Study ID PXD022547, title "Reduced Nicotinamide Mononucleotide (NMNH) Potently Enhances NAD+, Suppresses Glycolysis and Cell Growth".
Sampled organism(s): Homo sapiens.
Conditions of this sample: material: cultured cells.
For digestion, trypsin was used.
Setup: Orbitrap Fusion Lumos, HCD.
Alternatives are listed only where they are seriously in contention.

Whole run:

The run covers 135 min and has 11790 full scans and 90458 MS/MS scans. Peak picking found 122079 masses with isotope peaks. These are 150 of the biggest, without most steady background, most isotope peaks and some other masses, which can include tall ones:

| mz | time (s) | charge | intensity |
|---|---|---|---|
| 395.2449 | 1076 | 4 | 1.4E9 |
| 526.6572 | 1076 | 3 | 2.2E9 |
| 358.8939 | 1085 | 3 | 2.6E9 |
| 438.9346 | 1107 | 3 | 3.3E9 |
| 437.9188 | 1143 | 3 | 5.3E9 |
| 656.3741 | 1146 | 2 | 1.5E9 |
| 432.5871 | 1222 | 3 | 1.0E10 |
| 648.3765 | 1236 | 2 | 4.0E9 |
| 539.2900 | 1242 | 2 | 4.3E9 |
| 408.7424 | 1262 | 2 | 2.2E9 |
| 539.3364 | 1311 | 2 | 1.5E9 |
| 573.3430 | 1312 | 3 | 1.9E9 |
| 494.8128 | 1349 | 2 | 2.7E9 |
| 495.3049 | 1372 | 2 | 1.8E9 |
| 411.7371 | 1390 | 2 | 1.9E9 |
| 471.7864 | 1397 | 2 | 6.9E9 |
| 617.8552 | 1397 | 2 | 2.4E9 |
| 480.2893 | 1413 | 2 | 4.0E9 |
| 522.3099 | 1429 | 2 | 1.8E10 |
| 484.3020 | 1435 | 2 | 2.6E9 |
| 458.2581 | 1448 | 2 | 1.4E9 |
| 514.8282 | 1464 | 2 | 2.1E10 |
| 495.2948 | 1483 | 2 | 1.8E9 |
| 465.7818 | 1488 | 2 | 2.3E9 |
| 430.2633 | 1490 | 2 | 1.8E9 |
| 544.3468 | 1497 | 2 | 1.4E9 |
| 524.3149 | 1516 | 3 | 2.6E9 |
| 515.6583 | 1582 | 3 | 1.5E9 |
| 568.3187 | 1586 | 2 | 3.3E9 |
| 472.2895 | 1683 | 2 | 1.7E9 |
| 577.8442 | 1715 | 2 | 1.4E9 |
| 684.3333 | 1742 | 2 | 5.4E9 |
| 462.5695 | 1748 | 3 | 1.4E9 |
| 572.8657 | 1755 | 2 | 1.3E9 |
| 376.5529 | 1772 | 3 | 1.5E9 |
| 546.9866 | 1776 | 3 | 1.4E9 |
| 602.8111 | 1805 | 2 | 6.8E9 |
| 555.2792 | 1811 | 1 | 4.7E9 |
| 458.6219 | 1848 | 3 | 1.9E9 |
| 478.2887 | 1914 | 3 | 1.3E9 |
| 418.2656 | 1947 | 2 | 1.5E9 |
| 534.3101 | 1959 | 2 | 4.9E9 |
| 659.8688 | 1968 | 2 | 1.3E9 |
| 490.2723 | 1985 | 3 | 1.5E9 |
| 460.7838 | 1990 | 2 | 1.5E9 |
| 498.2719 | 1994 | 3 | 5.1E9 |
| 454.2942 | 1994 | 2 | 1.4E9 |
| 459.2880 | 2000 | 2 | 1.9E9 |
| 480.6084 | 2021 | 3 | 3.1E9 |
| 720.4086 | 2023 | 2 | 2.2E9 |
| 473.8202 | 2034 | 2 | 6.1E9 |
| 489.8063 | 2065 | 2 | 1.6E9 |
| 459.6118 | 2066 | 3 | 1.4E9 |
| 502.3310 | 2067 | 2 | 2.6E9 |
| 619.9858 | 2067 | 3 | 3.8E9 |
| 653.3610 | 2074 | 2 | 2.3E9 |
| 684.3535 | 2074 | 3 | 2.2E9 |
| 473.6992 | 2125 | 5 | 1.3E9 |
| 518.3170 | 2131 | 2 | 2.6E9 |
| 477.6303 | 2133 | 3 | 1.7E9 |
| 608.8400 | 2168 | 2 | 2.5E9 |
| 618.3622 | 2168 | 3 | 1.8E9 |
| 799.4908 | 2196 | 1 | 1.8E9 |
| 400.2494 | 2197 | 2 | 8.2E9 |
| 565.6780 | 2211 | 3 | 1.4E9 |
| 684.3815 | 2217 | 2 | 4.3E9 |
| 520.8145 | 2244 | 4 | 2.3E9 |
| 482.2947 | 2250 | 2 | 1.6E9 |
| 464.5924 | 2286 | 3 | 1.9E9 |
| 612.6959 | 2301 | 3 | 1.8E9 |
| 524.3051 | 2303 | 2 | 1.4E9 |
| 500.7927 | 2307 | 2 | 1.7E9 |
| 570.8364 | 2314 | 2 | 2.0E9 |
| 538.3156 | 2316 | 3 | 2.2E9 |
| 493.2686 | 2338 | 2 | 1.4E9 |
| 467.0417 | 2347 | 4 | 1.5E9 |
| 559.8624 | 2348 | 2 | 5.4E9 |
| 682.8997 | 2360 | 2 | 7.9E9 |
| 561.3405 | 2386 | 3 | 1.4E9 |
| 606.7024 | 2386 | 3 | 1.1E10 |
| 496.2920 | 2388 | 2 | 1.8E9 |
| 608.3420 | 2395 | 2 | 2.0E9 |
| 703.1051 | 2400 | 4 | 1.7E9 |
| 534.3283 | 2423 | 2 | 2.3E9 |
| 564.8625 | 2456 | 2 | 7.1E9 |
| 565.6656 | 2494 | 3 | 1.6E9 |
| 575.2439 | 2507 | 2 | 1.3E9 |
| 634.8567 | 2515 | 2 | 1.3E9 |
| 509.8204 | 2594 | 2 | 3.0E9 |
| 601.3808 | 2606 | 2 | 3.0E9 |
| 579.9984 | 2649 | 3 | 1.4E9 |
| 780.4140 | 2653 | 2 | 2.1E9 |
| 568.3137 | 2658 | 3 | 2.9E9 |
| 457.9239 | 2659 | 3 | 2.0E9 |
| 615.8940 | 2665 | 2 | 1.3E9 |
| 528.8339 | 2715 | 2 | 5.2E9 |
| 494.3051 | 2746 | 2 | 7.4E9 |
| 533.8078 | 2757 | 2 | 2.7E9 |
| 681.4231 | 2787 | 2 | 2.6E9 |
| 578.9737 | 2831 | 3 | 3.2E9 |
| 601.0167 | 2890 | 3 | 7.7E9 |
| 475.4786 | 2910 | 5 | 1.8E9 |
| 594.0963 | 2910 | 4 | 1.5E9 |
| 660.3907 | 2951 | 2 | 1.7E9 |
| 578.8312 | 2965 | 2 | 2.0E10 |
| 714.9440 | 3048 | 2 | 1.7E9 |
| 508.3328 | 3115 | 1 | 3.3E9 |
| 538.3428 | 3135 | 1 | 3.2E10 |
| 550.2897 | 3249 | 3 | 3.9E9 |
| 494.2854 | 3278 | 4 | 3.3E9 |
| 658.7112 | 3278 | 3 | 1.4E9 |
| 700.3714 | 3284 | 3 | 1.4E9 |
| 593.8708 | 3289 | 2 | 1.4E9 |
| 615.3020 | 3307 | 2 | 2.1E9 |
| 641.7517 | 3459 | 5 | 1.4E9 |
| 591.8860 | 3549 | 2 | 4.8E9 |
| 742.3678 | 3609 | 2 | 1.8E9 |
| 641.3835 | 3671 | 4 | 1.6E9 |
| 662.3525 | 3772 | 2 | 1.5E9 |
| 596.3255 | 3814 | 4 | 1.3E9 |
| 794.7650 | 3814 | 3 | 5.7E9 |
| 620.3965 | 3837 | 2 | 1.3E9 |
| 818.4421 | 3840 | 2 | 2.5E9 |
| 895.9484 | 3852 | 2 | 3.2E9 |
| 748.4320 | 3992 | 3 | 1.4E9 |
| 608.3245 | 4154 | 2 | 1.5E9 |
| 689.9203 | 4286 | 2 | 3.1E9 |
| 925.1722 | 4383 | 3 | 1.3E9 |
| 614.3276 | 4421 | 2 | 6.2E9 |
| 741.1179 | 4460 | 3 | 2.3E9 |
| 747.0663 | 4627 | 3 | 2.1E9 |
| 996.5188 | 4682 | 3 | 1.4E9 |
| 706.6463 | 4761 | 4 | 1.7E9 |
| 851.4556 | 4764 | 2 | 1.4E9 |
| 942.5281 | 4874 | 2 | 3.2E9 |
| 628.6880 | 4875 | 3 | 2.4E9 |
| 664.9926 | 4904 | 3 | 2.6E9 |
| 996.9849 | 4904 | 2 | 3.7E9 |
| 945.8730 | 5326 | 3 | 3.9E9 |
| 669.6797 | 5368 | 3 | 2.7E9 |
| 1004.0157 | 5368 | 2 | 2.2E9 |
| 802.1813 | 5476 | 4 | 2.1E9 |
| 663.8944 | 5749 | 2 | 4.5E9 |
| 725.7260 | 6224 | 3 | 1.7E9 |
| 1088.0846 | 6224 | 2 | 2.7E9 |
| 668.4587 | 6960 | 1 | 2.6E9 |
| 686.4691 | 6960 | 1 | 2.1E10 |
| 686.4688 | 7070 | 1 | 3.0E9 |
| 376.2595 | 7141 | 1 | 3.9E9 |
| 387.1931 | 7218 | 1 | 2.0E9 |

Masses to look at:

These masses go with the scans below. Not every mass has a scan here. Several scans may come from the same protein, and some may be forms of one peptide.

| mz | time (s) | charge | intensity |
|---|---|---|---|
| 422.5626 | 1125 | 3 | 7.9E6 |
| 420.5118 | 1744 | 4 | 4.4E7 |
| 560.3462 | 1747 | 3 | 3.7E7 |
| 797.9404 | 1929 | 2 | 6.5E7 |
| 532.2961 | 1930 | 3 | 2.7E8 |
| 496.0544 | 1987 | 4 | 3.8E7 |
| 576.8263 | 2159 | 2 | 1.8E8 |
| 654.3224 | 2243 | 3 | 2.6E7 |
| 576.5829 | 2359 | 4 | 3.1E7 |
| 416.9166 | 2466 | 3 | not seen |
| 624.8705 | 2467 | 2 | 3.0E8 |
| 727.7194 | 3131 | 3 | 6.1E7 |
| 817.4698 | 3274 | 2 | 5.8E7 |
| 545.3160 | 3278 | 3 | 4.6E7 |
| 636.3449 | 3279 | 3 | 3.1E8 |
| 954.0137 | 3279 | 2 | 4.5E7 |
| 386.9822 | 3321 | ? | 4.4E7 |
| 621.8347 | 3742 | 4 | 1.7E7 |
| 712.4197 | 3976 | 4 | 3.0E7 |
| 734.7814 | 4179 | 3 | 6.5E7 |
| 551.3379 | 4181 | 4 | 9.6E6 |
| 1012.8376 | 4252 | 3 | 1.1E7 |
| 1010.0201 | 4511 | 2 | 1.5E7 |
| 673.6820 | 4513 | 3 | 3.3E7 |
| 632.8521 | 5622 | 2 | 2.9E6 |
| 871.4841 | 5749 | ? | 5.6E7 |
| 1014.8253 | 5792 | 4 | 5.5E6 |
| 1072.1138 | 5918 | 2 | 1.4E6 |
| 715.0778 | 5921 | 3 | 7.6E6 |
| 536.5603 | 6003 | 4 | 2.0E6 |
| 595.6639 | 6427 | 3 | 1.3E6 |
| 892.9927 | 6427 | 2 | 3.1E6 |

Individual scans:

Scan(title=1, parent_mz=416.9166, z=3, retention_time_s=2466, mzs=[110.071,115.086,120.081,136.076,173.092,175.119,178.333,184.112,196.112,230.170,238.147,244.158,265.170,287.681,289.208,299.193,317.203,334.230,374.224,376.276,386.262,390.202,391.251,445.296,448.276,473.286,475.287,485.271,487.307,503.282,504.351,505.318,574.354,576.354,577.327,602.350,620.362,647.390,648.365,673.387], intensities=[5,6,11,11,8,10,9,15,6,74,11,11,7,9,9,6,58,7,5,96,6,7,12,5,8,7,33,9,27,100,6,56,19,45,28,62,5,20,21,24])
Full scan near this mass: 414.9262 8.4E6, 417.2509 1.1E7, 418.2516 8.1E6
Peptide call: [TMT6plex]-SWVAAEK[TMT6plex] [very strong]
Source protein: Myoferlin (MYOF, Q9NZM1)
Labelled peaks: 230.170 (tag ion), 244.158 (y2-18^2), 289.208 (a1), 317.203 (b1), 376.276 (y1), 475.287 (a2), 485.271 (b2-18), 487.307 (y2-18), 503.282 (b2), 505.318 (y2), 574.354 (a3), 576.354 (y3), 602.350 (b3), 647.390 (y4), 673.387 (b4)

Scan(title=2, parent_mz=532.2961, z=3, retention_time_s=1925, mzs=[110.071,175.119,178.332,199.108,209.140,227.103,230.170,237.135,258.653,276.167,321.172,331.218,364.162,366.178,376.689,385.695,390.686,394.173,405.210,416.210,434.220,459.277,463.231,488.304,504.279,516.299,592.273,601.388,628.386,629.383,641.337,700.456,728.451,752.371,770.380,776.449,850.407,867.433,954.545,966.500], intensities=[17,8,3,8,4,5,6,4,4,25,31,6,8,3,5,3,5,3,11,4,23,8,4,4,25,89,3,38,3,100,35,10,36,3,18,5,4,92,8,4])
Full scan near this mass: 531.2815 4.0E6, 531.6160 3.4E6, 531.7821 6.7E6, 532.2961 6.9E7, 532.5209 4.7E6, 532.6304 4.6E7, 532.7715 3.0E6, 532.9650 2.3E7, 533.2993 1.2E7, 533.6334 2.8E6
Peptide call: [TMT6plex]-TQGLVPEHVETR [very strong]
Source protein: Myoferlin (MYOF, Q9NZM1) (or a close relative)
Labelled peaks: 110.071 (immonium H), 175.119 (y1), 199.108 (internal-PE-28), 209.140 (internal-HV-28), 227.103 (internal-PE), 230.170 (tag ion), 237.135 (internal-HV), 276.167 (y2), 321.172 (y5^2), 331.218 (b1), 364.162 (internal-PEH), 366.178 (internal-EHV), 376.689 (y6-18^2), 385.695 (y6^2), 405.210 (y3), 434.220 (y7^2), 459.277 (b2), 463.231 (internal-VPEH), 488.304 (a3), 504.279 (y4), 516.299 (b3), 592.273 (internal-PEHVE), 601.388 (a4), 629.383 (b4), 641.337 (y5), 700.456 (a5), 728.451 (b5), 752.371 (y6-18), 770.380 (y6), 850.407 (y7-17), 867.433 (y7), 954.545 (b7), 966.500 (y8)

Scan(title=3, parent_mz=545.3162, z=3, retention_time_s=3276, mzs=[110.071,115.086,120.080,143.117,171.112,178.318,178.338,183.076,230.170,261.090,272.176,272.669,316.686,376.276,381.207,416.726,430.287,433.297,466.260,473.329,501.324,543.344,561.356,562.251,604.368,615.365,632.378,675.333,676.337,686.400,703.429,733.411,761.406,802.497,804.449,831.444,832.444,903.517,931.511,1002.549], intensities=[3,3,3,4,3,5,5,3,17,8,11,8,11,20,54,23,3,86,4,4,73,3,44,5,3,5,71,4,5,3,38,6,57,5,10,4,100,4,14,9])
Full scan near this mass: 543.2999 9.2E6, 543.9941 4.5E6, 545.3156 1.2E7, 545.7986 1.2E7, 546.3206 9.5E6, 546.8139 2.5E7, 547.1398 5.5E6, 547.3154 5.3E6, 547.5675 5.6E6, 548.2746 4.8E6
Peptide call: [TMT6plex]-K[Lactyl]AMEAVAAQGK[TMT6plex] [moderate]
Source protein: Phosphoglycerate mutase 1 (PGAM1, P18669) (or a close relative), if the peptide is right
Labelled peaks: 143.117 (internal-AV-28), 171.112 (internal-AV), 230.170 (tag ion), 261.090 (internal-ME), 272.669 (y3-17^2), 316.686 (b3^2), 376.276 (y1), 381.207 (b4^2), 416.726 (b5^2), 430.287 (b1), 433.297 (y2), 466.260 (b6^2), 473.329 (a2), 501.324 (b2), 543.344 (y3-18), 561.356 (y3), 604.368 (a3), 615.365 (y4-17), 686.400 (y5-17), 703.429 (y5), 733.411 (a4), 761.406 (b4), 802.497 (y6), 804.449 (a5), 832.444 (b5), 903.517 (a6), 931.511 (b6), 1002.549 (b7)

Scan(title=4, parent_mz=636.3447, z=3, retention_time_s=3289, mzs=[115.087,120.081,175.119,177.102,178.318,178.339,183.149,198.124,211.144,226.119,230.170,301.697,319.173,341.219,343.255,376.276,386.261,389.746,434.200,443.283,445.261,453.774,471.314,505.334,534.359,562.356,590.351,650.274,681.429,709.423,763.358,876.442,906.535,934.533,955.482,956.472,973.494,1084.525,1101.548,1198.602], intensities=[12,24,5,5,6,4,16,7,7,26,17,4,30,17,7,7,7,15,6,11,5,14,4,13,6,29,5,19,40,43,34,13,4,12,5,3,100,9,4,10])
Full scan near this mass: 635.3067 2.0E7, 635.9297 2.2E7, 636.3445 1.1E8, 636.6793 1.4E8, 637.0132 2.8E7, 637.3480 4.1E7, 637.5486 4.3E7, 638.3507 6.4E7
Peptide call: FK[TMT6plex]GFPQPILSEDGSR [very strong]
Source protein: Myoferlin (MYOF, Q9NZM1)
Labelled peaks: 120.081 (immonium F), 175.119 (y1), 183.149 (internal-PI-28), 198.124 (internal-PQ-28), 211.144 (internal-PI), 226.119 (internal-PQ), 230.170 (tag ion), 319.173 (y3), 434.200 (y4), 505.334 (b2), 534.359 (a3), 562.356 (b3), 650.274 (y6), 681.429 (a4), 709.423 (b4), 763.358 (y7), 876.442 (y8), 906.535 (a6), 934.533 (b6), 955.482 (y9-18), 956.472 (y9-17), 973.494 (y9), 1084.525 (y10-17), 1101.548 (y10), 1198.602 (y11)

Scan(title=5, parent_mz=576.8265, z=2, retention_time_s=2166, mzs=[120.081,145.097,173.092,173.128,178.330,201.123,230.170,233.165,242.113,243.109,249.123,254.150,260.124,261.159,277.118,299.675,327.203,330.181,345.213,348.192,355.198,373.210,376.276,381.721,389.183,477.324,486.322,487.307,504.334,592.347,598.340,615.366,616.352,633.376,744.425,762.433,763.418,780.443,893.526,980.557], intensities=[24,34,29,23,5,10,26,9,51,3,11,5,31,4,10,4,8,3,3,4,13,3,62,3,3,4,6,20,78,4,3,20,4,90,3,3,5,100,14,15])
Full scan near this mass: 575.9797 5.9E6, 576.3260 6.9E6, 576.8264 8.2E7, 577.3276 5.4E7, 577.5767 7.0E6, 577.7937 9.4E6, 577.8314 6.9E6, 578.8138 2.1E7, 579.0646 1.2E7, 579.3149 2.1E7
Peptide call: TASLFEQK[TMT6plex] [very strong]
Source protein: Myoferlin (MYOF, Q9NZM1)
Labelled peaks: 120.081 (immonium F), 145.097 (a2), 173.092 (b2), 173.128 (internal-SL-28), 201.123 (internal-SL), 230.170 (tag ion), 233.165 (internal-LF-28), 242.113 (b3-18), 249.123 (internal-FE-28), 260.124 (b3), 261.159 (internal-LF), 277.118 (internal-FE), 330.181 (internal-SLF-18), 345.213 (a4), 348.192 (internal-SLF), 355.198 (b4-18), 373.210 (b4), 376.276 (y1), 381.721 (y4-18^2), 486.322 (y2-18), 487.307 (y2-17), 504.334 (y2), 615.366 (y3-18), 616.352 (y3-17), 633.376 (y3), 762.433 (y4-18), 763.418 (y4-17), 780.443 (y4), 893.526 (y5), 980.557 (y6)

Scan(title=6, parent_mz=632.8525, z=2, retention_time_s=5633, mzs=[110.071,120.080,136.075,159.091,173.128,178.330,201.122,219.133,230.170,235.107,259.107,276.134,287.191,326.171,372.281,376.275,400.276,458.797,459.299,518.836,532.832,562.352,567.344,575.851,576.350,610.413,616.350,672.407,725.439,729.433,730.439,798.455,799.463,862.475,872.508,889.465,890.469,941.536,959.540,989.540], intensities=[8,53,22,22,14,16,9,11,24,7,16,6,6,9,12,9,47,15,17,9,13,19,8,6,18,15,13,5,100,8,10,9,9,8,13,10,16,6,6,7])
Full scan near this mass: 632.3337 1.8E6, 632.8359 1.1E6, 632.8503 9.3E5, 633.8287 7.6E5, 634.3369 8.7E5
Peptide call: [TMT6plex]-GIPLDFSSSL [very strong]
Source protein: Myoferlin (MYOF, Q9NZM1)
Labelled peaks: 120.080 (immonium F), 201.122 (y2-18), 219.133 (y2), 230.170 (tag ion), 235.107 (internal-FS), 287.191 (b1), 326.171 (internal-PLD), 372.281 (a2), 400.276 (b2), 610.413 (b4), 725.439 (b5), 872.508 (b6), 941.536 (b7-18), 959.540 (b7)

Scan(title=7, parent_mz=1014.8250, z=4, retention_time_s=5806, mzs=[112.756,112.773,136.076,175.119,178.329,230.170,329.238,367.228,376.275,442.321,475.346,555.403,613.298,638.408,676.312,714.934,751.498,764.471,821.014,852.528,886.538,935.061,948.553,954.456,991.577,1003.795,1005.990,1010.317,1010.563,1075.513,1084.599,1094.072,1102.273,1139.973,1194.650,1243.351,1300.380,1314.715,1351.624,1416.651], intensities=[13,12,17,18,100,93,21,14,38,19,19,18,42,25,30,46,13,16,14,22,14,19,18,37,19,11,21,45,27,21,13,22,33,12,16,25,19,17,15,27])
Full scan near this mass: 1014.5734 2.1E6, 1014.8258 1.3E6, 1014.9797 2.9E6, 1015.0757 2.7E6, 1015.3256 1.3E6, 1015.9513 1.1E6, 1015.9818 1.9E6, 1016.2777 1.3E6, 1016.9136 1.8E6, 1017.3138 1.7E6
Peptide call: [TMT6plex]-VIIWNTK[TMT6plex]DVILDEK[TMT6plex]SITGEEMSDIYVK[TMT6plex] via the M+1 peak [very strong]
Source protein: Myoferlin (MYOF, Q9NZM1)
Labelled peaks: 136.076 (immonium Y), 230.170 (tag ion), 329.238 (b1), 376.275 (y1), 442.321 (b2), 475.346 (y2), 555.403 (b3), 638.408 (y3), 714.934 (b8^2), 751.498 (y4), 764.471 (b9^2), 821.014 (b10^2), 852.528 (b16^3), 935.061 (b12^2), 1010.317 (parent-17^4), 1010.563 (parent-17^4+i), 1084.599 (y7), 1094.072 (y15^2), 1102.273 (b23^3), 1139.973 (b24^3)

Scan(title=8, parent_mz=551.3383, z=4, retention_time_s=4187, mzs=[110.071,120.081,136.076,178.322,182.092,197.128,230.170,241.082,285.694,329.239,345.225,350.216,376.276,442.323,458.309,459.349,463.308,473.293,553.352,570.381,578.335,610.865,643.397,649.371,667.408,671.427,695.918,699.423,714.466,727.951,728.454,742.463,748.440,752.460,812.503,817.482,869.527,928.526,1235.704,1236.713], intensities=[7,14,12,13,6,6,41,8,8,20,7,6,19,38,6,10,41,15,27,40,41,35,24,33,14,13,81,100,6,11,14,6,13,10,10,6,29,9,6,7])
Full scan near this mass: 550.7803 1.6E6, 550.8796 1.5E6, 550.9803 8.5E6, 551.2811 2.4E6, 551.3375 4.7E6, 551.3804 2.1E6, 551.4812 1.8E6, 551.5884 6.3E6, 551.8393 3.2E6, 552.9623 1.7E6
Peptide call: [TMT6plex]-VIQELGLDK[TMT6plex]VADSK[TMT6plex] [very strong]
Source protein: Broad substrate specificity ATP-binding cassette transporter ABCG2 (ABCG2, Q9UNQ0)
Labelled peaks: 230.170 (tag ion), 329.239 (b1), 376.276 (y1), 442.323 (b2), 463.308 (y2), 473.293 (internal-DK[TMT6plex]), 553.352 (y6^2), 570.381 (b3), 578.335 (y3), 610.865 (y7^2), 643.397 (internal-GLDK[TMT6plex]), 649.371 (y4), 667.408 (y8^2), 671.427 (a4), 695.918 (y9^2), 699.423 (b4), 727.951 (b9^2), 728.454 (b9^2+i), 748.440 (y5), 752.460 (y10^2), 812.503 (b5), 869.527 (b6)

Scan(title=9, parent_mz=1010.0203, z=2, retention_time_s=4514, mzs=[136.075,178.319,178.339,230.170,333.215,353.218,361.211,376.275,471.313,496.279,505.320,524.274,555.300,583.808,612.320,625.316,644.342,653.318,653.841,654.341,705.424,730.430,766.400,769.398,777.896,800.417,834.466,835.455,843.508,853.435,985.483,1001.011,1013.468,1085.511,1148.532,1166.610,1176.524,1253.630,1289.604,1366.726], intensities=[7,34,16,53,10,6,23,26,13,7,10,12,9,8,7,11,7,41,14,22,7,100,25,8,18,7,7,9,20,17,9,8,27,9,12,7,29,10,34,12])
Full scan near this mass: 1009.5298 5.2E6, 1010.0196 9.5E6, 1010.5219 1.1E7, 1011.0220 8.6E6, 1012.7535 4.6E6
Peptide call: [TMT6plex]-MYELSC[Carbamidomethyl]YLPQEK[TMT6plex] [very strong]
Source protein: Myoferlin (MYOF, Q9NZM1)
Labelled peaks: 136.075 (immonium Y), 230.170 (tag ion), 333.215 (a1), 361.211 (b1), 376.275 (y1), 496.279 (a2), 505.320 (y2), 524.274 (b2), 583.808 (y7^2), 625.316 (a3), 653.318 (b3), 730.430 (y4), 766.400 (b4), 843.508 (y5), 853.435 (b5), 1001.011 (parent-18^2), 1013.468 (b6), 1148.532 (a7), 1166.610 (y7), 1176.524 (b7), 1253.630 (y8), 1289.604 (b8), 1366.726 (y9)

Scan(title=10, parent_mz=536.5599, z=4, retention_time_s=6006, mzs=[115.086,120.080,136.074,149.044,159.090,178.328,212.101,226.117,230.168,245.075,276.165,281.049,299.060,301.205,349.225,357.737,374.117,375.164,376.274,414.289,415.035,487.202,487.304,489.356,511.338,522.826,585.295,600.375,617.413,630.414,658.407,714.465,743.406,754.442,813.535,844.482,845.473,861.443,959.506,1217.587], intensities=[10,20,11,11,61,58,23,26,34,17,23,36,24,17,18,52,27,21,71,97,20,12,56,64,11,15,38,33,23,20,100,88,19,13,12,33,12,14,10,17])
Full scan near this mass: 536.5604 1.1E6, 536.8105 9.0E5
Peptide call: [TMT6plex]-ALPFWN[Deamidated]EEIVPQIK[TMT6plex] [strong]
Source protein: Phosphoglycerate mutase 1 (PGAM1, P18669) (or a close relative)
Labelled peaks: 120.080 (immonium F), 159.090 (immonium W), 226.117 (internal-PQ), 230.168 (tag ion), 245.075 (internal-N[Deamidated]E), 301.205 (b1), 349.225 (y4-17^2), 357.737 (y4^2), 374.117 (internal-N[Deamidated]EE), 376.274 (y1), 414.289 (b2), 487.202 (internal-N[Deamidated]EEI), 489.356 (y2), 511.338 (b3), 617.413 (y3), 630.414 (a4), 658.407 (b4), 714.465 (y4), 743.406 (y10^2), 813.535 (y5), 844.482 (b5), 959.506 (b6), 1217.587 (b8)

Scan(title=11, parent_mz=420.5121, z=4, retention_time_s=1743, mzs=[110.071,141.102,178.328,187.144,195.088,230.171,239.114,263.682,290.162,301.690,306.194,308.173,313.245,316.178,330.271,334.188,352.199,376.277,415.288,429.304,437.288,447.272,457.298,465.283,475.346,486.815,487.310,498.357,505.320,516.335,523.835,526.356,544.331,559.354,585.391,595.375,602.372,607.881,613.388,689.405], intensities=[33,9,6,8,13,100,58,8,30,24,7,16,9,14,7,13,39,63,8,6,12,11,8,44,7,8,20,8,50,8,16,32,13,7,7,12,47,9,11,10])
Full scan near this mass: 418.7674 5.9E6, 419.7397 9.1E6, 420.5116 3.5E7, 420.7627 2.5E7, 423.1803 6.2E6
Peptide call: HTIIPAK[TMT6plex]SPEK[TMT6plex] [very strong]
Source protein: Myoferlin (MYOF, Q9NZM1)
Labelled peaks: 110.071 (immonium H), 230.171 (tag ion), 239.114 (b2), 301.690 (y3^2), 334.188 (b3-18), 352.199 (b3), 376.277 (y1), 429.304 (internal-AK[TMT6plex]), 437.288 (a4), 447.272 (b4-18), 465.283 (b4), 486.815 (b7-18^2), 487.310 (y2-18), 505.320 (y2), 516.335 (internal-AK[TMT6plex]S), 523.835 (y5^2), 526.356 (internal-PAK[TMT6plex]), 544.331 (b5-18), 559.354 (y6^2), 602.372 (y3), 607.881 (y7^2), 613.388 (internal-PAK[TMT6plex]S), 689.405 (y4)

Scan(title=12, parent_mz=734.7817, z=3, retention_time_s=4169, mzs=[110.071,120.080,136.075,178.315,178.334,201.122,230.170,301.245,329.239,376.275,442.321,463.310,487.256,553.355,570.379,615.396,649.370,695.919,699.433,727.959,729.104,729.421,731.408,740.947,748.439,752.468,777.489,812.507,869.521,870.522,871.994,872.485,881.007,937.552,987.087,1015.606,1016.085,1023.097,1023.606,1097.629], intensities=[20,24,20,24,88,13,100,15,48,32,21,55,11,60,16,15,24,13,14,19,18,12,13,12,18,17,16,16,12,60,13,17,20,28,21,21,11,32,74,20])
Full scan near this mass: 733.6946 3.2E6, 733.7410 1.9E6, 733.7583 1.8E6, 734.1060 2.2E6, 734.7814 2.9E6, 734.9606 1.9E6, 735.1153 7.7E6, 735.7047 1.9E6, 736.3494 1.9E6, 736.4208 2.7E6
Same neutral mass as scan 8, at another charge and at about the same time. Recurring here: that scan's b9^2, y1, y2, y4, y5, y6^2, y9^2 and y10^2.
Peptide call: [TMT6plex]-VIQELGLDK[TMT6plex]VADSK[TMT6plex] [very strong]
Source protein: Broad substrate specificity ATP-binding cassette transporter ABCG2 (ABCG2, Q9UNQ0)
Labelled peaks: 230.170 (tag ion), 301.245 (a1), 329.239 (b1), 376.275 (y1), 442.321 (b2), 463.310 (y2), 553.355 (y6^2), 570.379 (b3), 649.370 (y4), 695.919 (y9^2), 699.433 (b4), 727.959 (b9^2), 729.104 (parent-17^3), 731.408 (y5-17), 748.439 (y5), 752.468 (y10^2), 777.489 (b10^2), 812.507 (b5), 869.521 (b6), 870.522 (b12^2), 871.994 (y12-18^2), 872.485 (y12-17^2), 881.007 (y12^2), 937.552 (y13^2), 1097.629 (b8)

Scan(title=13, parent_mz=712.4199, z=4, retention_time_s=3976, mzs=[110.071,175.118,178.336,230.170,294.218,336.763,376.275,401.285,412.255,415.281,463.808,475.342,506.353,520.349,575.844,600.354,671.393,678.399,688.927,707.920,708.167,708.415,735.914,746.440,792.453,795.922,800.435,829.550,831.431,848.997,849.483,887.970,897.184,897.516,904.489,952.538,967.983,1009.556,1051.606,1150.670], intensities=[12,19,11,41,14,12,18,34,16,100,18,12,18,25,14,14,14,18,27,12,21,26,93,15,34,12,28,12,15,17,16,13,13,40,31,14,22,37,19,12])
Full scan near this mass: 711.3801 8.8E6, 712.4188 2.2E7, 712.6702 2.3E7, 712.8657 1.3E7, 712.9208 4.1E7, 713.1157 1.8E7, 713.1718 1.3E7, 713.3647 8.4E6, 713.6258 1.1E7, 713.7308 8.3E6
Peptide call: [TMT6plex]-K[TMT6plex]LEPISNDDLLVVEK[TMT6plex]YQR [very strong]
Source protein: Myoferlin (MYOF, Q9NZM1)
Labelled peaks: 175.118 (y1), 230.170 (tag ion), 294.218 (b1^2), 412.255 (y4^2), 415.281 (b3^2), 463.808 (b4^2), 520.349 (b5^2), 575.844 (y7^2), 678.399 (b8^2), 688.927 (y9^2), 707.920 (parent-18^4), 708.167 (parent-17^4), 708.415 (parent-17^4+i), 735.914 (b9^2), 746.440 (y10^2), 792.453 (b10^2), 829.550 (b3), 848.997 (b11^2), 904.489 (y13^2), 952.538 (y5), 1009.556 (y15^2), 1051.606 (y6), 1150.670 (y7)

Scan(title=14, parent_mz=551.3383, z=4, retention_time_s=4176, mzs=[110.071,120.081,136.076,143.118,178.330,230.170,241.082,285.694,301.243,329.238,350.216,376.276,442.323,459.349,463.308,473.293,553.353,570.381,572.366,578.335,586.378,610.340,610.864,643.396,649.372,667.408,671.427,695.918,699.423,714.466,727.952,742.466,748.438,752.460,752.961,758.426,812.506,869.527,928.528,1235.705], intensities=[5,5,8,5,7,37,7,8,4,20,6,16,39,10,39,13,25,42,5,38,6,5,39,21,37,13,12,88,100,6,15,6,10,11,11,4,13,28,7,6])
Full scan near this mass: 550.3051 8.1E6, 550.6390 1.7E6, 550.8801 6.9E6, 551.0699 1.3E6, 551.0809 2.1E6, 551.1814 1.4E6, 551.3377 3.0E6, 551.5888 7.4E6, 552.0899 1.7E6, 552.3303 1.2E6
Same precursor as scan 8 and at about the same time. Recurring here: that scan's y3, y4, y5, y6^2, y7^2, y8^2, y9^2 and y10^2.
Peptide call: [TMT6plex]-VIQELGLDK[TMT6plex]VADSK[TMT6plex] [very strong]
Source protein: Broad substrate specificity ATP-binding cassette transporter ABCG2 (ABCG2, Q9UNQ0)
Labelled peaks: 230.170 (tag ion), 301.243 (a1), 329.238 (b1), 376.276 (y1), 442.323 (b2), 463.308 (y2), 473.293 (internal-DK[TMT6plex]), 553.353 (y6^2), 570.381 (b3), 578.335 (y3), 586.378 (internal-LDK[TMT6plex]), 610.864 (y7^2), 643.396 (internal-GLDK[TMT6plex]), 649.372 (y4), 667.408 (y8^2), 671.427 (a4), 695.918 (y9^2), 699.423 (b4), 727.952 (b9^2), 748.438 (y5), 752.460 (y10^2), 752.961 (y10^2+i), 812.506 (b5), 869.527 (b6)

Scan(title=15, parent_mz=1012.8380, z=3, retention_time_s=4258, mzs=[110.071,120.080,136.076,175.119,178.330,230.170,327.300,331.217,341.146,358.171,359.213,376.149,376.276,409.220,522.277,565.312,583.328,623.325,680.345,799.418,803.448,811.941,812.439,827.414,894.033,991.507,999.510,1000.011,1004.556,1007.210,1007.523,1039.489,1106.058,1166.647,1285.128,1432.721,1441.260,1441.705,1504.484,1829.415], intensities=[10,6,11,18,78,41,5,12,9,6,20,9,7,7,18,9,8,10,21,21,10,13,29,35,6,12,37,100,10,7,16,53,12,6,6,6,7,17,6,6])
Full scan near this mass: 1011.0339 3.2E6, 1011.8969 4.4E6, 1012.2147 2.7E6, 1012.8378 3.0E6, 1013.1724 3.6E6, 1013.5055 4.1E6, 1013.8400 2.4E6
Peptide call: [TMT6plex]-EYTGFPDPYDELNTGK[TMT6plex]GEGVAYR [very strong]
Source protein: Myoferlin (MYOF, Q9NZM1)
Labelled peaks: 120.080 (immonium F), 136.076 (immonium Y), 175.119 (y1), 230.170 (tag ion), 331.217 (a1), 359.213 (b1), 376.149 (internal-DPY), 409.220 (y3), 522.277 (b2), 565.312 (y5), 583.328 (y9^2), 623.325 (b3), 680.345 (b4), 799.418 (a5), 811.941 (y13^2), 827.414 (b5), 999.510 (y16^2), 1039.489 (b7)

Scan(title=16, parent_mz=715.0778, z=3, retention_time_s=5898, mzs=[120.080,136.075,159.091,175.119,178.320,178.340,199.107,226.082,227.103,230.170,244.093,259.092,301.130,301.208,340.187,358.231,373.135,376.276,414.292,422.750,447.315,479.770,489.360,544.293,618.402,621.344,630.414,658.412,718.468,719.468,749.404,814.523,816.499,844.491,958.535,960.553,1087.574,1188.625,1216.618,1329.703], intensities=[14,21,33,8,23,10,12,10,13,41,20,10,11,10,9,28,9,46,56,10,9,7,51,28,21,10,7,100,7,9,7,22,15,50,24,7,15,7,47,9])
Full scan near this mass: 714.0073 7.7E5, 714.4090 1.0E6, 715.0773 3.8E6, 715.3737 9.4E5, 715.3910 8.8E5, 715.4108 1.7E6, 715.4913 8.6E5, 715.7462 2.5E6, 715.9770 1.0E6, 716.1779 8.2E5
Same neutral mass as scan 10, in a different charge state, but 2 min earlier. A modification may sit on another residue here, which would move the fragments between the two sites. Shared peaks include that scan's b1, b2, b4, b5, y1 and y2.
Peptide call: [TMT6plex]-ALPFWNEEIVPQ[Deamidated]IK[TMT6plex] [very strong]
Source protein: Phosphoglycerate mutase 1 (PGAM1, P18669) (or a close relative)
Labelled peaks: 120.080 (immonium F), 159.091 (immonium W), 199.107 (internal-PQ[Deamidated]-28), 226.082 (internal-NE-18), 227.103 (internal-PQ[Deamidated]), 230.170 (tag ion), 244.093 (internal-NE), 259.092 (internal-EE), 301.130 (internal-WN), 301.208 (b1), 340.187 (internal-PQ[Deamidated]I), 358.231 (y4^2), 373.135 (internal-NEE), 376.276 (y1), 414.292 (b2), 489.360 (y2), 544.293 (internal-LPFW), 618.402 (y3), 630.414 (a4), 658.412 (b4), 814.523 (y5), 816.499 (a5), 844.491 (b5), 958.535 (b6), 1087.574 (b7), 1188.625 (a8), 1216.618 (b8), 1329.703 (b9)

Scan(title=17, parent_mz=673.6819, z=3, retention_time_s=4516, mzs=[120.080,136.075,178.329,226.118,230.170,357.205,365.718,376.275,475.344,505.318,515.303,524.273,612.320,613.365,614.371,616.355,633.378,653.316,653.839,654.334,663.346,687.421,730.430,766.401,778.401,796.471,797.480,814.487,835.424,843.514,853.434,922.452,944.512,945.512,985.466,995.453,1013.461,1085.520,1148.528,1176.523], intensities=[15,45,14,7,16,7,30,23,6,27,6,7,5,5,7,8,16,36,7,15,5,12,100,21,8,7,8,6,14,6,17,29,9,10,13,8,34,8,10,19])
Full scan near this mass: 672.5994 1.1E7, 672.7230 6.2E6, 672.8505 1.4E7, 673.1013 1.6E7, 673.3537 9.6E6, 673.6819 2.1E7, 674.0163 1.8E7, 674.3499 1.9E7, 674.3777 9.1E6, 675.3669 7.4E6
The same neutral mass as scan 9, in a different charge state and at about the same time. The peaks in common include that scan's b4, b5, b6, b7, y1, y2, y4 and y5.
Peptide call: [TMT6plex]-MYELSC[Carbamidomethyl]YLPQEK[TMT6plex] [very strong]
Source protein: Myoferlin (MYOF, Q9NZM1)
Labelled peaks: 136.075 (immonium Y), 226.118 (internal-PQ), 230.170 (tag ion), 357.205 (y4-17^2), 365.718 (y4^2), 376.275 (y1), 505.318 (y2), 524.273 (b2), 616.355 (y3-17), 633.378 (y3), 653.316 (b3), 730.430 (y4), 766.401 (b4), 835.424 (b5-18), 843.514 (y5), 853.434 (b5), 985.466 (a6), 995.453 (b6-18), 1013.461 (b6), 1148.528 (a7), 1176.523 (b7)

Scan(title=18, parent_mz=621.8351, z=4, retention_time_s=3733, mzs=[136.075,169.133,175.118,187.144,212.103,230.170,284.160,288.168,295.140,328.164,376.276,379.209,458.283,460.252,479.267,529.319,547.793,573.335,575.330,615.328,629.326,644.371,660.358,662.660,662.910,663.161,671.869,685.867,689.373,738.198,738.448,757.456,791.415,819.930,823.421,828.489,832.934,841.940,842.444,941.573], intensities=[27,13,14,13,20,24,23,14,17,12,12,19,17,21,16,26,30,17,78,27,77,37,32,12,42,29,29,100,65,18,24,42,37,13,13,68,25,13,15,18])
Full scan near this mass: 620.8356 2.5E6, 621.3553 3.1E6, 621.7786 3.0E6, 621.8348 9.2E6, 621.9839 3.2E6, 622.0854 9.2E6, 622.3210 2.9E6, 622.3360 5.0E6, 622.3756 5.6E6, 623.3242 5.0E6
Peptide call: [TMT6plex]-VIEDRDHYIPNTLNPVFGR [very strong]
Source protein: Myoferlin (MYOF, Q9NZM1)
Labelled peaks: 136.075 (immonium Y), 175.118 (y1), 212.103 (internal-PN), 230.170 (tag ion), 288.168 (y5^2), 379.209 (y3), 479.267 (b6^2), 547.793 (b7^2), 575.330 (y5), 629.326 (b8^2), 685.867 (b9^2), 689.373 (y6), 791.415 (b11^2), 832.934 (b12-18^2), 841.940 (b12^2), 842.444 (b12^2+i)

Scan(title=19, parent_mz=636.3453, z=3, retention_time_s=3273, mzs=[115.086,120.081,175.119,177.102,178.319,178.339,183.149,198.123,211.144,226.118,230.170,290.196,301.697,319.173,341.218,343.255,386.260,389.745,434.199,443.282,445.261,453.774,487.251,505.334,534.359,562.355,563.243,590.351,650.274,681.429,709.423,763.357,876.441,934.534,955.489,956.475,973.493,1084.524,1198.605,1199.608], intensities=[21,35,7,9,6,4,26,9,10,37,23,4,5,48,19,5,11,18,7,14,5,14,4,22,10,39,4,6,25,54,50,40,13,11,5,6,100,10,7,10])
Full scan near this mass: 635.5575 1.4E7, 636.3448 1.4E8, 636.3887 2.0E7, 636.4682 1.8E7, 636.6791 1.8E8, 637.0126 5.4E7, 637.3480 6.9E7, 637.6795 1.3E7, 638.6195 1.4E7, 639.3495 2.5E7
The same precursor as scan 4 and at about the same time. The peaks in common include scan 4's y1, y3, y4, y6, y7, y8, y9 and y11.
Peptide call: FK[TMT6plex]GFPQPILSEDGSR [very strong]
Source protein: Myoferlin (MYOF, Q9NZM1)
Labelled peaks: 120.081 (immonium F), 175.119 (y1), 183.149 (internal-PI-28), 198.123 (internal-PQ-28), 211.144 (internal-PI), 226.118 (internal-PQ), 230.170 (tag ion), 319.173 (y3), 434.199 (y4), 487.251 (y9^2), 505.334 (b2), 534.359 (a3), 562.355 (b3), 563.243 (y5), 650.274 (y6), 681.429 (a4), 709.423 (b4), 763.357 (y7), 876.441 (y8), 934.534 (b6), 955.489 (y9-18), 956.475 (y9-17), 973.493 (y9), 1084.524 (y10-17), 1198.605 (y11), 1199.608 (y11+i)

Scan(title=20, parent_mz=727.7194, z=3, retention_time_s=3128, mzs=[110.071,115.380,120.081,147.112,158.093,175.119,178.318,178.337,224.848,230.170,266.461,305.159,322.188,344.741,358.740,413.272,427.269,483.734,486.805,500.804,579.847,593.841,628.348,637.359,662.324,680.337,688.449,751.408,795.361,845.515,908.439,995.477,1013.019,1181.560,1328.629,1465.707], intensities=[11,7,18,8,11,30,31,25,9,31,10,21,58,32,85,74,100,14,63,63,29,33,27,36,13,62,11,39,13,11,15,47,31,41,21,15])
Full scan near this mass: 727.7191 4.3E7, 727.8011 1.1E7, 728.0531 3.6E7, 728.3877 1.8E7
Peptide call: [TMT6plex]-K[TMT6plex]EHFWSIDQTEFR [very strong]
Source protein: Myoferlin (MYOF, Q9NZM1)
Labelled peaks: 110.071 (immonium H), 120.081 (immonium F), 158.093 (y1-17), 175.119 (y1), 230.170 (tag ion), 305.159 (y2-17), 322.188 (y2), 358.740 (b2^2), 427.269 (b3^2), 500.804 (b4^2), 593.841 (b5^2), 628.348 (b6-18^2), 637.359 (b6^2), 662.324 (y5-18), 680.337 (y5), 751.408 (b8^2), 795.361 (y6), 908.439 (y7), 995.477 (y8), 1181.560 (y9), 1328.629 (y10)

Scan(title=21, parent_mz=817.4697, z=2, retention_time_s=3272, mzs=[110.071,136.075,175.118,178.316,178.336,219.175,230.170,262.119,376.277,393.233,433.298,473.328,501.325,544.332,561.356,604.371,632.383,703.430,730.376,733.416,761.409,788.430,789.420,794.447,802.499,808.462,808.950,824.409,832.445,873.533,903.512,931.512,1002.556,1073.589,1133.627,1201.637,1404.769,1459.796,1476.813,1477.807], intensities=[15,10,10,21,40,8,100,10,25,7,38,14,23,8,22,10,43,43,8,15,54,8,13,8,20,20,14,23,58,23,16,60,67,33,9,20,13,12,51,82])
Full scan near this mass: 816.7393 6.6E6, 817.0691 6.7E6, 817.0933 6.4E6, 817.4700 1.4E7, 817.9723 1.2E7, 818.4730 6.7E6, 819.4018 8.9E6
Peptide call: [TMT6plex]-K[Lactyl]AMEAVAAQGK[TMT6plex] [moderate]
Source protein: Phosphoglycerate mutase 1 (PGAM1, P18669) (or a close relative), if the peptide is right
Labelled peaks: 230.170 (tag ion), 376.277 (y1), 433.298 (y2), 473.328 (a2), 501.325 (b2), 544.332 (y3-17), 561.356 (y3), 604.371 (a3), 703.430 (y5), 733.416 (a4), 761.409 (b4), 802.499 (y6), 808.462 (parent-18^2), 808.950 (parent-17^2), 832.445 (b5), 873.533 (y7), 931.512 (b6), 1002.556 (b7), 1073.589 (b8), 1133.627 (y9), 1201.637 (b9)

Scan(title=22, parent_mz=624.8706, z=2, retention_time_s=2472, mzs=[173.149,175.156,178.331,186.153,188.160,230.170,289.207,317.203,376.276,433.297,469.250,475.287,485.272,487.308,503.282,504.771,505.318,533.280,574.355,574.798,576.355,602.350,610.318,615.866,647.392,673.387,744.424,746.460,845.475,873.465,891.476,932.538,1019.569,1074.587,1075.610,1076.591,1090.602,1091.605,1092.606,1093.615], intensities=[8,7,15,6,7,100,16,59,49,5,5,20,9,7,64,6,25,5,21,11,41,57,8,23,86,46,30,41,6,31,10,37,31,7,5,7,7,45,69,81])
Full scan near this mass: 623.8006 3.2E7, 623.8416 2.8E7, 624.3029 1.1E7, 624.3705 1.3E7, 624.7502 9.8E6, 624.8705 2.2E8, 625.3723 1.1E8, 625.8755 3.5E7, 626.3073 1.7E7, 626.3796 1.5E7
Same neutral mass as scan 1, in a different charge state and at about the same time. The peaks in common include that scan's b1, b2, b3, b4, y1, y2, y3 and y4.
Peptide call: [TMT6plex]-SWVAAEK[TMT6plex] [very strong]
Source protein: Myoferlin (MYOF, Q9NZM1)
Labelled peaks: 230.170 (tag ion), 289.207 (a1), 317.203 (b1), 376.276 (y1), 475.287 (a2), 485.272 (b2-18), 487.308 (y2-18), 503.282 (b2), 505.318 (y2), 574.355 (a3), 576.355 (y3), 602.350 (b3), 615.866 (parent-18^2), 647.392 (y4), 673.387 (b4), 744.424 (b5), 746.460 (y5), 845.475 (a6), 873.465 (b6), 932.538 (y6)

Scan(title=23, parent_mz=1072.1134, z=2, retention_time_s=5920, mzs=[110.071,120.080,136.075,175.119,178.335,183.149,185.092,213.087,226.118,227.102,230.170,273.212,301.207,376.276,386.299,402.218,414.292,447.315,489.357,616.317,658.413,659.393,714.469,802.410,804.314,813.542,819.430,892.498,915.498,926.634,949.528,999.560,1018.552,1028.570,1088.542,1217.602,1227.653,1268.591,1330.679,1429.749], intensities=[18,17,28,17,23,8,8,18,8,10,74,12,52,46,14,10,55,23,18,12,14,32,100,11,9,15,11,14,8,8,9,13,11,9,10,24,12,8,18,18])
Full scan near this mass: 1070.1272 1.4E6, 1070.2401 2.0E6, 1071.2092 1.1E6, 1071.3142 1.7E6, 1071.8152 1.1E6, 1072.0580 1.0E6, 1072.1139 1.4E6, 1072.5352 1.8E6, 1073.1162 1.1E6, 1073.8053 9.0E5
Same neutral mass as scan 16, at another charge and at about the same time. A modification may sit on another residue here, which would move the fragments between the two sites. The peaks in common include scan 16's b1, b2, b4, y1 and y2.
Peptide call: [TMT6plex]-ALPFWN[Deamidated]EEIVPQIK[TMT6plex] [moderate]
Source protein: Phosphoglycerate mutase 1 (PGAM1, P18669) (or a close relative), if the peptide is right
Labelled peaks: 120.080 (immonium F), 226.118 (internal-PQ), 230.170 (tag ion), 273.212 (a1), 301.207 (b1), 376.276 (y1), 386.299 (a2), 414.292 (b2), 489.357 (y2), 658.413 (b4), 714.469 (y4), 804.314 (internal-PFWN[Deamidated]EE), 813.542 (y5), 926.634 (y6), 1088.542 (b7), 1217.602 (b8), 1330.679 (b9), 1429.749 (b10)

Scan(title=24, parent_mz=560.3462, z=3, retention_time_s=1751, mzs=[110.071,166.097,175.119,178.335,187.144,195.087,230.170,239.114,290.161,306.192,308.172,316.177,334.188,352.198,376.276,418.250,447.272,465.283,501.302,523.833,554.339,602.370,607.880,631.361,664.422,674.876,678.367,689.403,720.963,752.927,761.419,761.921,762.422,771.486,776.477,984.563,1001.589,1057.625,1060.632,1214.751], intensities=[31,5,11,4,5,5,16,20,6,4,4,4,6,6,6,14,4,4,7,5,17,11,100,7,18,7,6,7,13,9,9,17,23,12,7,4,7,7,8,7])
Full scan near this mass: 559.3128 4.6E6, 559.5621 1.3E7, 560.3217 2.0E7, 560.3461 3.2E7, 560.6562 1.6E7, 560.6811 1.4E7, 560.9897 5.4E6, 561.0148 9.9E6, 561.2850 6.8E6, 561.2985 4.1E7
The same neutral mass as scan 11, at another charge and at about the same time. The peaks in common include that scan's b2, b3, b4, y1, y3, y4, y5^2 and y7^2.
Peptide call: HTIIPAK[TMT6plex]SPEK[TMT6plex] [very strong]
Source protein: Myoferlin (MYOF, Q9NZM1)
Labelled peaks: 110.071 (immonium H), 230.170 (tag ion), 239.114 (b2), 334.188 (b3-18), 352.198 (b3), 376.276 (y1), 447.272 (b4-18), 465.283 (b4), 523.833 (y5^2), 554.339 (parent-18^3), 602.370 (y3), 607.880 (y7^2), 664.422 (y8^2), 689.403 (y4), 720.963 (y9^2), 771.486 (y10^2), 1060.632 (b8-17), 1214.751 (y7)

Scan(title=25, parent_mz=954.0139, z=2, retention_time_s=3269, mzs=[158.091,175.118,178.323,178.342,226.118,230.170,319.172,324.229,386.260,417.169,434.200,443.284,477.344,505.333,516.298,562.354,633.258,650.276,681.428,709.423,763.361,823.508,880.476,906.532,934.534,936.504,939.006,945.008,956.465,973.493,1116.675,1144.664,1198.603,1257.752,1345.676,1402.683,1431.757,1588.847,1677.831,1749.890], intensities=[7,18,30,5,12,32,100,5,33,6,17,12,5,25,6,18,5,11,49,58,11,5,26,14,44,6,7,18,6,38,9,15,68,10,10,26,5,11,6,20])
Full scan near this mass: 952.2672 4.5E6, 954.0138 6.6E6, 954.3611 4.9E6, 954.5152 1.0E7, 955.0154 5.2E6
Same neutral mass as scan 19, in a different charge state and at about the same time. Recurring here: that scan's b6, y1, y3, y4, y6, y7, y9 and y11.
Peptide call: FK[TMT6plex]GFPQPILSEDGSR [very strong]
Source protein: Myoferlin (MYOF, Q9NZM1)
Labelled peaks: 158.091 (y1-17), 175.118 (y1), 226.118 (internal-PQ), 230.170 (tag ion), 319.172 (y3), 324.229 (internal-PIL), 417.169 (y4-17), 434.200 (y4), 477.344 (a2), 505.333 (b2), 516.298 (b7^2), 562.354 (b3), 650.276 (y6), 681.428 (a4), 709.423 (b4), 763.361 (y7), 880.476 (y14^2), 934.534 (b6), 945.008 (parent-18^2), 956.465 (y9-17), 973.493 (y9), 1116.675 (a8), 1144.664 (b8), 1198.603 (y11), 1257.752 (b9), 1345.676 (y12), 1402.683 (y13), 1588.847 (b12)

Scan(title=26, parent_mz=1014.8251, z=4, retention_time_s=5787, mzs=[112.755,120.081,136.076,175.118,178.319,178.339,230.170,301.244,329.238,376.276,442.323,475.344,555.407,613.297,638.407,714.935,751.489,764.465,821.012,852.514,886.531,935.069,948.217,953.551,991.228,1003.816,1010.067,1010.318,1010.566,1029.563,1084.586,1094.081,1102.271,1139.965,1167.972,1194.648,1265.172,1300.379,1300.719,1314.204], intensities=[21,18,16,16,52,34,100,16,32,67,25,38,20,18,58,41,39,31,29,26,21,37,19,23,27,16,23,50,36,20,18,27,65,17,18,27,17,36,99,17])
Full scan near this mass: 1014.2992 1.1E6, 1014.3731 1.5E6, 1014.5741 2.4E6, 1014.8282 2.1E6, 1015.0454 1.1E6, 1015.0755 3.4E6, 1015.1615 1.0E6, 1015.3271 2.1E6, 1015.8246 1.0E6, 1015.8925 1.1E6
Peptide call: [TMT6plex]-VIIWNTK[TMT6plex]DVILDEK[TMT6plex]SITGEEMSDIYVK[TMT6plex] via the M+1 peak [very strong]
Source protein: Myoferlin (MYOF, Q9NZM1)
Labelled peaks: 136.076 (immonium Y), 230.170 (tag ion), 301.244 (a1), 329.238 (b1), 376.276 (y1), 442.323 (b2), 475.344 (y2), 555.407 (b3), 638.407 (y3), 714.935 (b8^2), 751.489 (y4), 764.465 (b9^2), 821.012 (b10^2), 852.514 (b16^3), 935.069 (b12^2), 948.217 (b19^3), 953.551 (y6), 991.228 (b20^3), 1010.067 (parent-18^4), 1010.318 (parent-17^4), 1010.566 (parent-17^4+i), 1029.563 (y14^2), 1084.586 (y7), 1094.081 (y15^2), 1102.271 (b23^3), 1139.965 (b24^3), 1314.204 (y19^2)

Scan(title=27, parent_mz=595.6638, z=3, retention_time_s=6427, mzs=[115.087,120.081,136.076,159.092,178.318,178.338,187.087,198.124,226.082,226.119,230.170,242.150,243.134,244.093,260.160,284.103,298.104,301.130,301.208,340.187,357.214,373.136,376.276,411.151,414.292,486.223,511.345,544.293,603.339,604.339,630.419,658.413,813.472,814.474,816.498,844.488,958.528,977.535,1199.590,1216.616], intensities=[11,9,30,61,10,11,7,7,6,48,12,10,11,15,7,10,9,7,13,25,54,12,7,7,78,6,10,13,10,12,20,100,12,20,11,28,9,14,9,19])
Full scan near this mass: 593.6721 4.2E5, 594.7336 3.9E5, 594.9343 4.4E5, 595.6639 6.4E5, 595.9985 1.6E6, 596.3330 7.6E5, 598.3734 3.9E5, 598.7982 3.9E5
Relative to scan 10, this peptide measures about 358.24 Da lighter. The peaks in common include that scan's b1, b2, b3, b4 and b5.
Peptide call: [TMT6plex]-ALPFWNEEIVPQI [very strong]
Source protein: Phosphoglycerate mutase 1 (PGAM1, P18669) (or a close relative)
Labelled peaks: 120.081 (immonium F), 159.092 (immonium W), 198.124 (internal-PQ-28), 226.082 (internal-NE-18), 226.119 (internal-PQ), 230.170 (tag ion), 242.150 (y2-18), 243.134 (y2-17), 244.093 (internal-NE), 260.160 (y2), 301.130 (internal-WN), 301.208 (b1), 340.187 (y3-17), 357.214 (y3), 373.136 (internal-NEE), 414.292 (b2), 486.223 (internal-NEEI), 511.345 (b3), 544.293 (internal-LPFW), 630.419 (a4), 658.413 (b4), 816.498 (a5), 844.488 (b5), 958.528 (b6), 1199.590 (b8-17), 1216.616 (b8)

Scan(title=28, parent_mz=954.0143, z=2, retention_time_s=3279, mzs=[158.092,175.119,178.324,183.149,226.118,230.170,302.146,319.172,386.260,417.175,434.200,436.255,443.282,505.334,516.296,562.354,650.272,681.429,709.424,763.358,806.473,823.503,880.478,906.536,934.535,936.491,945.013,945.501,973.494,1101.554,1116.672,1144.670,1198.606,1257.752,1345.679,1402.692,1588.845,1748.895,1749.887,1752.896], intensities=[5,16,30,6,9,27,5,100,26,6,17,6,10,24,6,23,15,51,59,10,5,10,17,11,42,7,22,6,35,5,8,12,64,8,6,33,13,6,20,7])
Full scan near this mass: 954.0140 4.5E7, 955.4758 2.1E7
The same neutral mass as scan 19, in a different charge state and at about the same time. Shared peaks include scan 19's b6, y1, y3, y4, y6, y7, y9 and y11.
Peptide call: FK[TMT6plex]GFPQPILSEDGSR [very strong]
Source protein: Myoferlin (MYOF, Q9NZM1)
Labelled peaks: 158.092 (y1-17), 175.119 (y1), 226.118 (internal-PQ), 230.170 (tag ion), 302.146 (y3-17), 319.172 (y3), 417.175 (y4-17), 434.200 (y4), 436.255 (internal-PQPI), 505.334 (b2), 516.296 (b7^2), 562.354 (b3), 650.272 (y6), 681.429 (a4), 709.424 (b4), 763.358 (y7), 806.473 (b5), 880.478 (y14^2), 906.536 (a6), 934.535 (b6), 945.013 (parent-18^2), 945.501 (parent-17^2), 973.494 (y9), 1101.554 (y10), 1116.672 (a8), 1144.670 (b8), 1198.606 (y11), 1257.752 (b9), 1345.679 (y12), 1402.692 (y13), 1588.845 (b12)

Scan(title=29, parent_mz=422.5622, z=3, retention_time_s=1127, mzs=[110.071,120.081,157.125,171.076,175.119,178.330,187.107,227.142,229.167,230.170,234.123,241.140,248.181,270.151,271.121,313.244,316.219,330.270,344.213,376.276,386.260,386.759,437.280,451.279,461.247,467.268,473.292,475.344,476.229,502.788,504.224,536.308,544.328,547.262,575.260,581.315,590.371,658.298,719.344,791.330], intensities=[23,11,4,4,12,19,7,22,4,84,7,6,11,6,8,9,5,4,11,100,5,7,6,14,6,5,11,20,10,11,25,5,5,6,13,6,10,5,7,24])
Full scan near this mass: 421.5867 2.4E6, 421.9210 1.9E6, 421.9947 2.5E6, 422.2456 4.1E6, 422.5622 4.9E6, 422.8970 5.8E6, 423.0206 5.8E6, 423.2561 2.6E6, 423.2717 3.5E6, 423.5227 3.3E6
Peptide call: MRSEATDVK[TMT6plex] [very strong]
Source protein: Myoferlin (MYOF, Q9NZM1)
Labelled peaks: 230.170 (tag ion), 271.121 (b2-17), 376.276 (y1), 475.344 (y2), 476.229 (a4), 504.224 (b4), 547.262 (a5), 575.260 (b5), 590.371 (y3), 658.298 (b6-18), 791.330 (b7)

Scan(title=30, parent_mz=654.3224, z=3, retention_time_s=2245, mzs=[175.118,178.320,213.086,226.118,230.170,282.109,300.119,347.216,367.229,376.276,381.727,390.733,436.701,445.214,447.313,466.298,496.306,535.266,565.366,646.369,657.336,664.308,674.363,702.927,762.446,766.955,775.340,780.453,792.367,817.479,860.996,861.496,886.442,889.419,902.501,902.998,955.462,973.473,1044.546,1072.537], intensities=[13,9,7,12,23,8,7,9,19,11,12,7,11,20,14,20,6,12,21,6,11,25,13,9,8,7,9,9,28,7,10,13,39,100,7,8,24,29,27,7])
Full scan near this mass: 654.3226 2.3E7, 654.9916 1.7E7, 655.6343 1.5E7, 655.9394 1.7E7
Peptide call: QFRELPDSVPQEC[Carbamidomethyl]TVR [very strong]
Source protein: Myoferlin (MYOF, Q9NZM1)
Labelled peaks: 175.118 (y1), 213.086 (internal-PD), 226.118 (internal-PQ), 282.109 (internal-PDS-18), 300.119 (internal-PDS), 436.701 (y7-17^2), 445.214 (y7^2), 535.266 (y4), 646.369 (a5), 657.336 (b5-17), 664.308 (y5), 674.363 (b5), 775.340 (y6-17), 792.367 (y6), 886.442 (b7), 889.419 (y7), 955.462 (b8-18), 973.473 (b8), 1044.546 (a9), 1072.537 (b9)

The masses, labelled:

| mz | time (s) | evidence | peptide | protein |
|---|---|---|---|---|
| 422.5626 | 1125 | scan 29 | MRSEATDVK[TMT6plex] | MYOF |
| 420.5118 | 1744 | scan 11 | HTIIPAK[TMT6plex]SPEK[TMT6plex] | MYOF |
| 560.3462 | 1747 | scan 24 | HTIIPAK[TMT6plex]SPEK[TMT6plex] | MYOF |
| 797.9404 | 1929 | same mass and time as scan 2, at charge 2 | [TMT6plex]-TQGLVPEHVETR | MYOF (or a close relative) |
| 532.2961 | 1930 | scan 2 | [TMT6plex]-TQGLVPEHVETR | MYOF (or a close relative) |
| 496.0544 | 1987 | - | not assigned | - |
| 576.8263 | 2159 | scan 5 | TASLFEQK[TMT6plex] | MYOF |
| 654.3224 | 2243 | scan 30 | QFRELPDSVPQEC[Carbamidomethyl]TVR | MYOF |
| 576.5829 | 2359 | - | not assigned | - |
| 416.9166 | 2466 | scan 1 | [TMT6plex]-SWVAAEK[TMT6plex] | MYOF |
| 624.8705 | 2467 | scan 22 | [TMT6plex]-SWVAAEK[TMT6plex] | MYOF |
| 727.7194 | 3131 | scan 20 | [TMT6plex]-K[TMT6plex]EHFWSIDQTEFR | MYOF |
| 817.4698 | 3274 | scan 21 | [TMT6plex]-K[Lactyl]AMEAVAAQGK[TMT6plex] (uncertain) | PGAM1 (or a close relative), if the peptide is right |
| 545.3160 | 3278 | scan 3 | [TMT6plex]-K[Lactyl]AMEAVAAQGK[TMT6plex] (uncertain) | PGAM1 (or a close relative), if the peptide is right |
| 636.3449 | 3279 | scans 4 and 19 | FK[TMT6plex]GFPQPILSEDGSR | MYOF |
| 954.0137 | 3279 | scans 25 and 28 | FK[TMT6plex]GFPQPILSEDGSR | MYOF |
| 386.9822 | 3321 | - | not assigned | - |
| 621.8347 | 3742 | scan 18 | [TMT6plex]-VIEDRDHYIPNTLNPVFGR | MYOF |
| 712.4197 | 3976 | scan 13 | [TMT6plex]-K[TMT6plex]LEPISNDDLLVVEK[TMT6plex]YQR | MYOF |
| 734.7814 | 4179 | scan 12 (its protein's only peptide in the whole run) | [TMT6plex]-VIQELGLDK[TMT6plex]VADSK[TMT6plex] | ABCG2 (rests on one peptide) |
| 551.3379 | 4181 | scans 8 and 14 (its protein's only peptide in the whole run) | [TMT6plex]-VIQELGLDK[TMT6plex]VADSK[TMT6plex] | ABCG2 (rests on one peptide) |
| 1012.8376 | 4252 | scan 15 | [TMT6plex]-EYTGFPDPYDELNTGK[TMT6plex]GEGVAYR | MYOF |
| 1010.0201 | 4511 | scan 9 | [TMT6plex]-MYELSC[Carbamidomethyl]YLPQEK[TMT6plex] | MYOF |
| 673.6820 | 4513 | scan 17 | [TMT6plex]-MYELSC[Carbamidomethyl]YLPQEK[TMT6plex] | MYOF |
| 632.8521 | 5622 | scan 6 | [TMT6plex]-GIPLDFSSSL | MYOF |
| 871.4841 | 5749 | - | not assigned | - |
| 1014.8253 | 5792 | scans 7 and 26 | [TMT6plex]-VIIWNTK[TMT6plex]DVILDEK[TMT6plex]SITGEEMSDIYVK[TMT6plex] via the M+1 peak | MYOF |
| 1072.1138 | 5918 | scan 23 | [TMT6plex]-ALPFWN[Deamidated]EEIVPQIK[TMT6plex] (uncertain) | PGAM1 (or a close relative), if the peptide is right |
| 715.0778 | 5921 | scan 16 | [TMT6plex]-ALPFWNEEIVPQ[Deamidated]IK[TMT6plex] | PGAM1 (or a close relative) |
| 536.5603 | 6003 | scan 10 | [TMT6plex]-ALPFWN[Deamidated]EEIVPQIK[TMT6plex] | PGAM1 (or a close relative) |
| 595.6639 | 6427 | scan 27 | [TMT6plex]-ALPFWNEEIVPQI | PGAM1 (or a close relative) |
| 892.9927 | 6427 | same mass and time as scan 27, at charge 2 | [TMT6plex]-ALPFWNEEIVPQI | PGAM1 (or a close relative) |

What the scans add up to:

- Scans 1, 2, 4, 5, 6, 7, 9, 11, 13, 15, 17, 18, 19, 20, 22, 24, 25, 26, 28, 29 and 30: 14 peptides of Myoferlin (MYOF, Q9NZM1). These scans cover residues 56-65, 512-534, 553-570, 740-748, 1007-1013, 1541-1556, 1586-1616, 1683-1697, 1734-1745, 1792-1818, 1866-1878, 1908-1918 and 1937-1944 of its 2061 residues. 1 of the peptides could also come from a close relative.
- Scans 10, 16 and 27: 2 peptides of Phosphoglycerate mutase 1 (PGAM1, P18669). These scans cover residues 163-176 of its 254 residues. Each could also come from a close relative. Scans 3, 21 and 23 may belong here too.